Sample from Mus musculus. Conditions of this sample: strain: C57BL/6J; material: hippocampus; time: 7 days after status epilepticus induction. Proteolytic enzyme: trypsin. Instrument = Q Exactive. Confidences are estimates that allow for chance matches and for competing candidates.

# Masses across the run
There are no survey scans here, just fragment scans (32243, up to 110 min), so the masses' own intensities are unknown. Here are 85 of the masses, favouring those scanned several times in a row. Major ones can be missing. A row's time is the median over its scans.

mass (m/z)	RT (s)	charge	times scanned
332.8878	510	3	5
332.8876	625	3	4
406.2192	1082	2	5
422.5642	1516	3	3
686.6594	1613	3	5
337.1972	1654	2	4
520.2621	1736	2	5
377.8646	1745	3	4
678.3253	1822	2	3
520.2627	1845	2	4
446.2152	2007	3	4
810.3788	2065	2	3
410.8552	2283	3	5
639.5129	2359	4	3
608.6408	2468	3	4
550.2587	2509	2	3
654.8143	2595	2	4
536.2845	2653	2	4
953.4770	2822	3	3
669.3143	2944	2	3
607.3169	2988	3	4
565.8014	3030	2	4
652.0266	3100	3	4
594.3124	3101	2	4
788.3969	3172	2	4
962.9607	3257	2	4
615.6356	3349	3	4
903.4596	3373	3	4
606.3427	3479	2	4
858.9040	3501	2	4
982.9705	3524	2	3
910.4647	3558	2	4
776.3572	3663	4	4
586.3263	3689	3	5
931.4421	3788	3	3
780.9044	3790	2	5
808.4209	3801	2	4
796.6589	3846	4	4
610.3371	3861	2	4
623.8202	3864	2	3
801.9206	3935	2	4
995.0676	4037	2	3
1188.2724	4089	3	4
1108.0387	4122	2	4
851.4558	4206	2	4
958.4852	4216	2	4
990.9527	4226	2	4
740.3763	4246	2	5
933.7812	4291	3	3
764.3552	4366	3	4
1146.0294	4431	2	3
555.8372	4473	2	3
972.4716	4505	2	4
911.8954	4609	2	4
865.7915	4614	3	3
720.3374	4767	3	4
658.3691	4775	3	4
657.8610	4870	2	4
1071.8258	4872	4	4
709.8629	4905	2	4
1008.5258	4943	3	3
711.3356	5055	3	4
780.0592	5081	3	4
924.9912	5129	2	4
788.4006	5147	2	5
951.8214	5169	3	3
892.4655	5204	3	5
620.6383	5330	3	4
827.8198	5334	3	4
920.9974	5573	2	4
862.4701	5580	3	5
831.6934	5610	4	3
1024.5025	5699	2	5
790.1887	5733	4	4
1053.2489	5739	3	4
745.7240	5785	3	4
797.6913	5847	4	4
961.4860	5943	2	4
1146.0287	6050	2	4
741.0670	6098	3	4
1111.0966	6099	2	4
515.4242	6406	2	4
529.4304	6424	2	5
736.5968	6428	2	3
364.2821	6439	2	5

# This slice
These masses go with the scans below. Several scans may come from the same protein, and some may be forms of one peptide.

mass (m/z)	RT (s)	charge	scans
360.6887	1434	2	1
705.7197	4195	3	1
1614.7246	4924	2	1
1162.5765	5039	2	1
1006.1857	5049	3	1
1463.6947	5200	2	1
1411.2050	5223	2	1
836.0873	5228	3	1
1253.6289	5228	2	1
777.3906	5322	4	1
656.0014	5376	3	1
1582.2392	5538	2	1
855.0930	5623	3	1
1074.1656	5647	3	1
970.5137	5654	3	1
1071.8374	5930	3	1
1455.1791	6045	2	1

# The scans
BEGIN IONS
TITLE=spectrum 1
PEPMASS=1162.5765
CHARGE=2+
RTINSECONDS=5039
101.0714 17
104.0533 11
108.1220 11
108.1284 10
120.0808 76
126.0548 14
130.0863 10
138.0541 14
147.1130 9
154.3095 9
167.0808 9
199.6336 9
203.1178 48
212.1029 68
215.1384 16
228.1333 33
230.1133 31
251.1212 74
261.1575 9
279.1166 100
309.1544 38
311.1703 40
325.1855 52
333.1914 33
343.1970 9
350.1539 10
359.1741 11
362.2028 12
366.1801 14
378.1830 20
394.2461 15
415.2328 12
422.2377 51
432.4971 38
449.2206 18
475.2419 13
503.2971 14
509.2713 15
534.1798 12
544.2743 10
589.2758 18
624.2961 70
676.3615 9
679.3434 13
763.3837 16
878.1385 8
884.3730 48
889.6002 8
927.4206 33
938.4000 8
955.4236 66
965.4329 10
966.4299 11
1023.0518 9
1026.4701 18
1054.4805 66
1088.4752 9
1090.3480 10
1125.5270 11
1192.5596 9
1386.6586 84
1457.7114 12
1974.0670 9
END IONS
Peptide: FMVQTIFAPPNISDMEAVWK [99%]
Annotation: 279.1166 b2+; 1386.6586 y12+; 120.0808 imm F; 251.1212 a2+; 624.2961 internal PPNISD; 325.1855 internal PNI; 422.2377 internal PPNI; 309.1544 internal PPN; 333.1914 y2+; 378.1830 b3+; 589.2758 b5-H2O+; 101.0714 imm Q; 763.3837 y6+; 509.2713 internal PPNIS; 503.2971 y4+; 1457.7114 y13+; 415.2328 y3-NH3+; 104.0533 imm M; 966.4299 y8+ isotope; 359.1741 internal MVQ; 130.0863 y1-NH3+; 965.4329 y8+; 147.1130 y1+; 1192.5596 y10+; 343.1970 internal QTI

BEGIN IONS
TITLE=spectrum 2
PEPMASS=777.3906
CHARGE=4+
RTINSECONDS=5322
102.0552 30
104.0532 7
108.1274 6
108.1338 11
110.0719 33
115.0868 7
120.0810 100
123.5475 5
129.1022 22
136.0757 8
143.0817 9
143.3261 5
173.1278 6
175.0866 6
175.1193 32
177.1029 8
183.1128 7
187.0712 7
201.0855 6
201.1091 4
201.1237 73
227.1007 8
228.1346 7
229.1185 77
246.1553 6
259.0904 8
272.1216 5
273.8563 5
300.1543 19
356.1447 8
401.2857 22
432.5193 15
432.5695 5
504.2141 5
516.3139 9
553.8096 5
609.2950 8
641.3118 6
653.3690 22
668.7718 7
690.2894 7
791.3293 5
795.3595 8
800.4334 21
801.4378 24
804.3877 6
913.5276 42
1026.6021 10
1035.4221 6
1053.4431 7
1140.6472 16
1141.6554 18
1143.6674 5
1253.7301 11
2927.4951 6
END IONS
Peptide: VEAASGFTSEEKDPEEFLNILFHDILR [90%]
Annotation: 120.0810 imm F; 229.1185 b2+; 201.1237 a2+; 913.5276 y7+; 110.0719 imm H; 175.1193 y1+; 102.0552 imm E; 653.3690 y5+; 401.2857 y3+; 800.4334 y6+; 300.1543 b3+; 1141.6554 y9+ isotope; 1140.6472 y9+; 1253.7301 y10+; 1026.6021 y8+; 143.0817 internal AA; 516.3139 y4+; 356.1447 internal PEE; 259.0904 internal EE; 227.1007 internal PE; 115.0868 internal AA-CO; 228.1346 internal LN; 201.0855 internal EA; 272.1216 internal EAA

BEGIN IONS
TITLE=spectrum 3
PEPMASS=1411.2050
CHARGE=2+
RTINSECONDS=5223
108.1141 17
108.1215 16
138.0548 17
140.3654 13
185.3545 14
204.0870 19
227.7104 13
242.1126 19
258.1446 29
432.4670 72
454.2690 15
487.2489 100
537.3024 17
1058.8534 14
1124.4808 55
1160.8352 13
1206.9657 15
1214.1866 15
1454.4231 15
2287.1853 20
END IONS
Peptide: SGIIDPGSIVTVSVMLQPFDYDPNEK [60%]
Annotation: 487.2489 y4+; 1124.4808 y9+; 258.1446 b3+; 242.1126 internal PGS; 454.2690 internal PGSIV

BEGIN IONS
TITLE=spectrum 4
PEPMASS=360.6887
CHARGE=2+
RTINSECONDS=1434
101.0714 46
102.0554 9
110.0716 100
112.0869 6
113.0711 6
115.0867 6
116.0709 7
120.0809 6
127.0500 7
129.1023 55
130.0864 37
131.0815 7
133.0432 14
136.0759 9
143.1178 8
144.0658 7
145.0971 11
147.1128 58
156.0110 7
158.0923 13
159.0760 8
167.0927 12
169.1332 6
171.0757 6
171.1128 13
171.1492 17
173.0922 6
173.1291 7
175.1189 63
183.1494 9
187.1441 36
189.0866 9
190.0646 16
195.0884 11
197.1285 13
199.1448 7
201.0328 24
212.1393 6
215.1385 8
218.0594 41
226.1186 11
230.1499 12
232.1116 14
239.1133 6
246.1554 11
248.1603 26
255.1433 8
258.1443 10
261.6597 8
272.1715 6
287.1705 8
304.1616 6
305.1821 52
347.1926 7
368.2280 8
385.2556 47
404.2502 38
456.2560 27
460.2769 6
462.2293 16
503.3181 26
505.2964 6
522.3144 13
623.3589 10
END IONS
Peptide: GC(cam)VVGTK [99%]
Annotation: 147.1128 y1+; 129.1023 y1-H2O+; 305.1821 y3+; 218.0594 b2+; 404.2502 y4+; 130.0864 y1-NH3+; 503.3181 y5+; 248.1603 y2+; 190.0646 a2+; 133.0432 imm C(cam); 230.1499 y2-H2O+; 258.1443 internal VGT; 287.1705 y3-H2O+

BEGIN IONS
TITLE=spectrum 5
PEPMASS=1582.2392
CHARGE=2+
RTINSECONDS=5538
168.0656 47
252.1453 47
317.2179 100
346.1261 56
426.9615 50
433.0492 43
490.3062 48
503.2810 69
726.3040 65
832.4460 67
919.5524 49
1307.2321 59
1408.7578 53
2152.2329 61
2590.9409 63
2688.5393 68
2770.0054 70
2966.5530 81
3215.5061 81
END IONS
Peptide: SEEMTLAQLFLQSEAAYC(cam)C(cam)VSELGELGK [60%]
Annotation: 317.2179 y3+; 503.2810 y5+; 832.4460 y8+; 346.1261 b3+

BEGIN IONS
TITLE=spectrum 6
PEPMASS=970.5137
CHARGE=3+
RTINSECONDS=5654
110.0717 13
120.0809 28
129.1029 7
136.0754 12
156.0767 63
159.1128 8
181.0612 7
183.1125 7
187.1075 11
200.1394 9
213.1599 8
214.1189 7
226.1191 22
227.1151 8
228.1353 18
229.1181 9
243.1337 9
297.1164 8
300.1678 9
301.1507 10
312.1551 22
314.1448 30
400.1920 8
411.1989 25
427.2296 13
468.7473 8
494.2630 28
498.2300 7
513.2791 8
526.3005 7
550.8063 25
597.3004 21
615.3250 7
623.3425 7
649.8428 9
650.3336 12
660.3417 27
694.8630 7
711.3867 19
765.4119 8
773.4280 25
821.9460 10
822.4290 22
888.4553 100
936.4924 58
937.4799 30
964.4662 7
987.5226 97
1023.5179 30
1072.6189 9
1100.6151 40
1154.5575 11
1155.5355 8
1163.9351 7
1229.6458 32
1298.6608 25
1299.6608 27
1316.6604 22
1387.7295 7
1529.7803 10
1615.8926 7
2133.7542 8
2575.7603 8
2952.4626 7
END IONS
Peptide: RNELFLDVLESVNLLMSPQGQVLSAH [99%]
Annotation: 888.4553 b7+; 987.5226 b8+; 156.0767 y1+; 936.4924 y9+; 1100.6151 b9+; 1229.6458 b10+; 314.1448 y3+; 1023.5179 y10+; 494.2630 b8++; 120.0809 imm F; 1299.6608 b11-NH3+; 660.3417 b5+; 411.1989 internal PQGQ; 1298.6608 b11-H2O+; 550.8063 b9++; 773.4280 b6+; 226.1191 internal PQ; 1316.6604 b11+; 711.3867 y7+; 228.1353 internal NL; 427.2296 y4+; 110.0717 imm H; 650.3336 b11-NH3++; 1154.5575 y11+; 187.1075 internal SV; 821.9460 b14++; 301.1507 internal SVN; 1529.7803 b13+; 200.1394 internal NL-CO; 229.1181 internal LD; 1072.6189 a9+; 649.8428 b11-H2O++; 243.1337 internal EL; 513.2791 b4+; 400.1920 b3+; 213.1599 internal VL; 468.7473 y9++; 765.4119 b13++; 159.1128 internal SV-CO; 227.1151 y2+; 214.1189 y4++; 526.3005 y5+; 615.3250 b10++

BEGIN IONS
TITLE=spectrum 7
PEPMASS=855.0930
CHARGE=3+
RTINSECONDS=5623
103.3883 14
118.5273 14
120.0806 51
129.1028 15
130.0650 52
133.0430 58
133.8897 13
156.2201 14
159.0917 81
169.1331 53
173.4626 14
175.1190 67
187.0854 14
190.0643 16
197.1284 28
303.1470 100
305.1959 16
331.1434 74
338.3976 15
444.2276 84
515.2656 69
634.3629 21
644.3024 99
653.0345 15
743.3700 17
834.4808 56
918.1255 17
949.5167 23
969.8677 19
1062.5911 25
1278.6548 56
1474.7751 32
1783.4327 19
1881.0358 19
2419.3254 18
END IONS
Peptide: (cam)-C(cam)LIAEVWC(cam)PVTDLDSIQFALR [75%]
Annotation: 303.1470 a2+; 644.3024 b5+; 444.2276 b3+; 159.0917 imm W; 331.1434 b2+; 515.2656 b4+; 175.1190 y1+; 133.0430 imm C(cam); 834.4808 y7+; 1278.6548 y11+; 169.1331 internal PV-CO; 120.0806 imm F; 1474.7751 y13+; 197.1284 internal PV; 1062.5911 y9+; 949.5167 y8+; 634.3629 y5+; 743.3700 b6+; 190.0643 a1+

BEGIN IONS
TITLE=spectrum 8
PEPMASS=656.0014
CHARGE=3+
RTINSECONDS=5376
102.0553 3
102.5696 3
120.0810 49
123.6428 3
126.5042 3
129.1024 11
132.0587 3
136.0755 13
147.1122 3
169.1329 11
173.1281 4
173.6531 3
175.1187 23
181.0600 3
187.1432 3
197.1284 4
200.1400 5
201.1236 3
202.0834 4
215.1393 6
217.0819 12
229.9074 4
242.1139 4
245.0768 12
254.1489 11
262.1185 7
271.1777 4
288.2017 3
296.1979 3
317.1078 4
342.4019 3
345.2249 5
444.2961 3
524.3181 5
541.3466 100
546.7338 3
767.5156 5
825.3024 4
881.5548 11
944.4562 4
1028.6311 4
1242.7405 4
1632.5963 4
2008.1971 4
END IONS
Peptide: DENSDYTLFNLIPVGLR [99%]
Annotation: 541.3466 y5+; 120.0810 imm F; 175.1187 y1+; 136.0755 imm Y; 245.0768 b2+; 217.0819 a2+; 169.1329 internal PV-CO; 881.5548 y8+; 254.1489 internal PVG; 262.1185 internal FN; 215.1393 internal TL; 524.3181 y5-NH3+; 345.2249 y3+; 767.5156 y7+; 202.0834 internal NS; 825.3024 b7+; 1028.6311 y9+; 197.1284 internal PV; 271.1777 y5++; 317.1078 internal NSD; 1242.7405 y11+; 444.2961 y4+; 102.0553 imm E; 288.2017 y2+; 187.1432 internal TL-CO

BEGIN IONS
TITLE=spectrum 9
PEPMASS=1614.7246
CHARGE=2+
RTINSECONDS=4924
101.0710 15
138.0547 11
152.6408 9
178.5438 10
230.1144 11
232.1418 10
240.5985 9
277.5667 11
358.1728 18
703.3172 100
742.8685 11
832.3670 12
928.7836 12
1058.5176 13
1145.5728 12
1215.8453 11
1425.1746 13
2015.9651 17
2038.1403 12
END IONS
Peptide: TQQFFDEMADPDLLEESSSLLEPNEMGR [90%]
Annotation: 703.3172 y6+; 358.1728 b3+; 2015.9651 y18+; 101.0710 imm Q; 1058.5176 y9+; 832.3670 y7+; 1145.5728 y10+; 230.1144 b2+; 232.1418 y2+

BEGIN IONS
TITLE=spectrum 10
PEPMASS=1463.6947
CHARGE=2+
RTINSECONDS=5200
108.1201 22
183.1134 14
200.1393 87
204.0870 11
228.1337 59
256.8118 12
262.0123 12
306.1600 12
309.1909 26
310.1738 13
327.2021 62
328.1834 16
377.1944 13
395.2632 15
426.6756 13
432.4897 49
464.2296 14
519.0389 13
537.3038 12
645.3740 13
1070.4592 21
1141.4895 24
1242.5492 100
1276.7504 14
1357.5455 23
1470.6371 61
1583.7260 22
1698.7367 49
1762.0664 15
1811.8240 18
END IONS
Peptide: QVVIDGETC(cam)LLDILDTAGQEEYSAMR [99%]
Annotation: 1242.5492 y11+; 200.1393 a2+; 327.2021 b3+; 1470.6371 y13+; 228.1337 b2+; 1698.7367 y15+; 309.1909 b3-H2O+; 1141.4895 y10+; 1357.5455 y12+; 1583.7260 y14+; 1070.4592 y9+; 1811.8240 y16+; 328.1834 internal VID; 464.2296 y4+; 310.1738 b3-NH3+; 377.1944 y3+; 537.3038 b5-H2O+; 306.1600 y2+

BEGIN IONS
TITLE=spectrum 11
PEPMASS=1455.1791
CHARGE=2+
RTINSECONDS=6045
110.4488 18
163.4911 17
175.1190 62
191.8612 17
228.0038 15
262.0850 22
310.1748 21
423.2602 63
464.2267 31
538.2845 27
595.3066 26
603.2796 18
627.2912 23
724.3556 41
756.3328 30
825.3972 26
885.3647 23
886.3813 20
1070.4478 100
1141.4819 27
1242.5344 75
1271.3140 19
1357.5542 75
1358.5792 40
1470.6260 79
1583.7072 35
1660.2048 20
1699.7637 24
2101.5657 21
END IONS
Relative to scan 10, the neutral mass is about 17.03 Da lighter. The peaks in common include scan 10's y4+, y9+, y10+, y11+, y12+, y13+ and y14+. Shifted by that mass: scan 10's b3+ to 310.1748.
Peptide: (pyro)-QVVIDGETC(cam)LLDILDTAGQEEYSAMR [99%]
Annotation: 1070.4478 y9+; 1470.6260 y13+; 1242.5344 y11+; 1357.5542 y12+; 423.2602 b4+; 175.1190 y1+; 724.3556 b7+; 1583.7072 y14+; 464.2267 y4+; 756.3328 y6+; 1141.4819 y10+; 538.2845 b5+; 825.3972 b8+; 595.3066 b6+; 627.2912 y5+; 885.3647 y7+; 262.0850 internal TC(cam); 310.1748 b3+

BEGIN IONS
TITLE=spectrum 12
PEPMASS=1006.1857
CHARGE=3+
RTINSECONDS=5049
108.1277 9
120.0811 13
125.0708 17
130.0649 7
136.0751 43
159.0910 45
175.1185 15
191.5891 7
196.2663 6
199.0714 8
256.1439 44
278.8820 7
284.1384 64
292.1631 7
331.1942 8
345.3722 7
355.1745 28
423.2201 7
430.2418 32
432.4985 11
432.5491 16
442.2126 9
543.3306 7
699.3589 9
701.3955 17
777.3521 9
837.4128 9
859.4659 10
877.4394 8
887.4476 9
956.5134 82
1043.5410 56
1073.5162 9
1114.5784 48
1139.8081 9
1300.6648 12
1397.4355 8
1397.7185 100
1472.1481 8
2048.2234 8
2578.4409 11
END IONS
Peptide: VGYWAEGLTLDTSIIPWASPSAGTLPASR [90%]
Annotation: 1397.7185 y14+; 956.5134 y10+; 284.1384 internal PW; 1043.5410 y11+; 1114.5784 y12+; 159.0910 imm W; 256.1439 internal PW-CO; 136.0751 imm Y; 430.2418 y4+; 355.1745 internal PWA; 701.3955 y7+; 175.1185 y1+; 1300.6648 y13+; 859.4659 y9+; 699.3589 y14++; 292.1631 a3+; 543.3306 y5+

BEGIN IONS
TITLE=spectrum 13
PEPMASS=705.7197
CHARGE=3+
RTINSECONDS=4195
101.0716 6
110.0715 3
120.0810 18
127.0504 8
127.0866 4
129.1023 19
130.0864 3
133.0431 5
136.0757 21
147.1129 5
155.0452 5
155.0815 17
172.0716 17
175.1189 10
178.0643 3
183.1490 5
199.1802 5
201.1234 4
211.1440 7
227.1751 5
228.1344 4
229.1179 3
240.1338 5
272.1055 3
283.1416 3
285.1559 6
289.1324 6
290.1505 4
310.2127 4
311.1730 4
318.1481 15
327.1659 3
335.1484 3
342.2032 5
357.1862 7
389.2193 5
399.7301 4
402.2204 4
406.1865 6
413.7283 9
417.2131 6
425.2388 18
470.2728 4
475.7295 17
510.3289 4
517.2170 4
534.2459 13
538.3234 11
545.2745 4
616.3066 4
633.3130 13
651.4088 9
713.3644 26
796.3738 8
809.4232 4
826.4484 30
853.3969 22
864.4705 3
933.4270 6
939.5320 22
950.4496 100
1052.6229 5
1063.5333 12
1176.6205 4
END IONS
Peptide: KEKSKPSYEVLTVQEPPR [60%]
Annotation: 826.4484 y7+; 939.5320 y8+; 136.0757 imm Y; 175.1189 y1+; 413.7283 y7++; 101.0716 imm Q; 240.1338 b2-H2O+; 809.4232 y7-NH3+; 1176.6205 b10+; 228.1344 b4-H2O++; 470.2728 y8++

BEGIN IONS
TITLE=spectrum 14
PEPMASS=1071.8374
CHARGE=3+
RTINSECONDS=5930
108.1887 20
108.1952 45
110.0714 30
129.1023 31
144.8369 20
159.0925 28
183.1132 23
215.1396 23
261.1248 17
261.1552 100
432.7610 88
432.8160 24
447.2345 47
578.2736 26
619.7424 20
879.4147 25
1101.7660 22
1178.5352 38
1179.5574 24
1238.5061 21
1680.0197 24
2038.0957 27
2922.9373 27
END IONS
Peptide: GGGVNEYGNMGAMAVTLAQTLGQNLGMMWNK [60%]
Annotation: 261.1552 y2+; 447.2345 y3+; 1178.5352 y10+; 129.1023 y1-H2O+; 159.0925 imm W; 578.2736 y4+; 879.4147 y7+; 1238.5061 b13+

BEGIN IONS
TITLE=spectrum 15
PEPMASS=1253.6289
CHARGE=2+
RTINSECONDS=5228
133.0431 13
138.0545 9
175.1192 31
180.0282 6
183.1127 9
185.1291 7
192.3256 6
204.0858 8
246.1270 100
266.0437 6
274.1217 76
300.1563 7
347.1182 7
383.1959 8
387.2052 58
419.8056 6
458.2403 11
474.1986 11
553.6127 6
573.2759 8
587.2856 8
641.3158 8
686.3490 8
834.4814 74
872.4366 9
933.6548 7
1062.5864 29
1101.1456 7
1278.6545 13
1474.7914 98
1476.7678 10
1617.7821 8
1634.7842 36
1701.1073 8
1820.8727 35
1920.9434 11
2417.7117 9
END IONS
Peptide: C(cam)LIAEVWC(cam)PVTDLDSIQFALR [99%]
Annotation: 246.1270 a2+; 1474.7914 y13+; 274.1217 b2+; 834.4814 y7+; 387.2052 b3+; 1820.8727 y15+; 175.1192 y1+; 1062.5864 y9+; 1278.6545 y11+; 133.0431 a1+; 458.2403 b4+; 872.4366 b7+; 587.2856 b5+; 641.3158 internal PVTDLD; 1617.7821 y14-NH3+; 686.3490 b6+; 300.1563 internal AEV; 347.1182 internal WC(cam); 185.1291 internal IA

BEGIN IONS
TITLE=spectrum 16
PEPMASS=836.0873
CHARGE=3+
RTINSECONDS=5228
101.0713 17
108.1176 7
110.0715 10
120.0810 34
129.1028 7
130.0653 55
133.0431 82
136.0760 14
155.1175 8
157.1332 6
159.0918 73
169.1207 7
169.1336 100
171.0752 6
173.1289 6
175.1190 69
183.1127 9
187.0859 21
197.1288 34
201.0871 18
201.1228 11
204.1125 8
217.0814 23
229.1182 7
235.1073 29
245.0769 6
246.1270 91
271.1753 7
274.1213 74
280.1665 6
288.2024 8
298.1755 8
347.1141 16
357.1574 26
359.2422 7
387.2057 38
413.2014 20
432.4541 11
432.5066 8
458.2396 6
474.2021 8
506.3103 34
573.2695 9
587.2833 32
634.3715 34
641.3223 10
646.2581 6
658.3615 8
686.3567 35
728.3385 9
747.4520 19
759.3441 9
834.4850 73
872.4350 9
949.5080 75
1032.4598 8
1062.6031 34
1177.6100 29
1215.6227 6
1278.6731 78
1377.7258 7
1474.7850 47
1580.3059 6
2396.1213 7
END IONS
Same neutral mass as scan 15, at another charge and at about the same time. Shared peaks include scan 15's b5+, b6+, b7+, y1+, y7+, y9+, y11+ and y13+.
Peptide: C(cam)LIAEVWC(cam)PVTDLDSIQFALR [99%]
Annotation: 169.1336 internal PV-CO; 246.1270 a2+; 133.0431 a1+; 1278.6731 y11+; 949.5080 y8+; 274.1213 b2+; 159.0918 imm W; 834.4850 y7+; 175.1190 y1+; 1474.7850 y13+; 387.2057 b3+; 686.3567 b6+; 120.0810 imm F; 634.3715 y5+; 1062.6031 y9+; 197.1288 internal PV; 506.3103 y4+; 587.2833 b5+; 1177.6100 y10+; 357.1574 internal C(cam)PV; 217.0814 internal TD; 413.2014 internal PVTD; 747.4520 y6+; 201.0871 internal AE; 101.0713 imm Q; 347.1141 internal WC(cam); 201.1228 internal VT; 183.1127 internal VT-H2O; 872.4350 b7+; 288.2024 y2+; 298.1755 internal PVT; 658.3615 a6+; 1032.4598 b8+; 271.1753 y2-NH3+; 229.1182 internal EV; 359.2422 y3+; 1377.7258 y12+; 458.2396 b4+; 173.1289 internal VT-CO; 280.1665 internal PVT-H2O

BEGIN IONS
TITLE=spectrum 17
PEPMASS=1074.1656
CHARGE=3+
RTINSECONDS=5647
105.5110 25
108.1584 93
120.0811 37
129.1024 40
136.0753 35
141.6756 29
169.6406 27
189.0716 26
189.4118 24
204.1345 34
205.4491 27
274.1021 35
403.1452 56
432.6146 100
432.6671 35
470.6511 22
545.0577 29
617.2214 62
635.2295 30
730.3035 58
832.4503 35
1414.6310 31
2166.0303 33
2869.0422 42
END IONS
Peptide: (cam)-SEEMTLAQLFLQSEAAYC(cam)C(cam)VSELGELGK [35%]
Annotation: 617.2214 b5-H2O+; 730.3035 b6-H2O+; 403.1452 b3+; 129.1024 y1-H2O+; 120.0811 imm F; 274.1021 b2+; 832.4503 y8+; 136.0753 imm Y; 204.1345 y2+; 1414.6310 y12+; 635.2295 b5+

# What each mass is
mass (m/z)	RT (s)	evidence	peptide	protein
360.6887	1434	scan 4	GC(cam)VVGTK	Rpl3
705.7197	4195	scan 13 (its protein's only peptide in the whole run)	KEKSKPSYEVLTVQEPPR (uncertain)	Secisbp2, if the peptide is right (rests on one peptide)
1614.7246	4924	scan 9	TQQFFDEMADPDLLEESSSLLEPNEMGR	a variant or close relative of Atp6v0a1
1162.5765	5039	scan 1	FMVQTIFAPPNISDMEAVWK	Vapa
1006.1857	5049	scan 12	VGYWAEGLTLDTSIIPWASPSAGTLPASR	Grm2
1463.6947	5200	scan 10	QVVIDGETC(cam)LLDILDTAGQEEYSAMR	Hras (or a close relative)
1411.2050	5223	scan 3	SGIIDPGSIVTVSVMLQPFDYDPNEK (uncertain)	Vapa, if the peptide is right
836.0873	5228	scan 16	C(cam)LIAEVWC(cam)PVTDLDSIQFALR	Atp6v0a1
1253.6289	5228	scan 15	C(cam)LIAEVWC(cam)PVTDLDSIQFALR	Atp6v0a1
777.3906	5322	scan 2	VEAASGFTSEEKDPEEFLNILFHDILR	Cyld
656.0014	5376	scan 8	DENSDYTLFNLIPVGLR	Fgf12
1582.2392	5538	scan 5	SEEMTLAQLFLQSEAAYC(cam)C(cam)VSELGELGK (uncertain)	Atp6v0a1, if the peptide is right
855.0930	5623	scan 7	(cam)-C(cam)LIAEVWC(cam)PVTDLDSIQFALR (uncertain)	Atp6v0a1, if the peptide is right
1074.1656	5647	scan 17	(cam)-SEEMTLAQLFLQSEAAYC(cam)C(cam)VSELGELGK (only a guess)	Atp6v0a1, if the peptide is right
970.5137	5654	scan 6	RNELFLDVLESVNLLMSPQGQVLSAH	Ap2m1
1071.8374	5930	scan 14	GGGVNEYGNMGAMAVTLAQTLGQNLGMMWNK (uncertain)	Adam11, if the peptide is right
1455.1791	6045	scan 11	(pyro)-QVVIDGETC(cam)LLDILDTAGQEEYSAMR	Hras (or a close relative)

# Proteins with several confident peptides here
- Scans 9, 15 and 16: 2 peptides of V-type proton ATPase 116 kDa subunit a 1 (Atp6v0a1, Q9Z1G4) or of its close relatives. Scans 5, 7 and 17 may belong here too.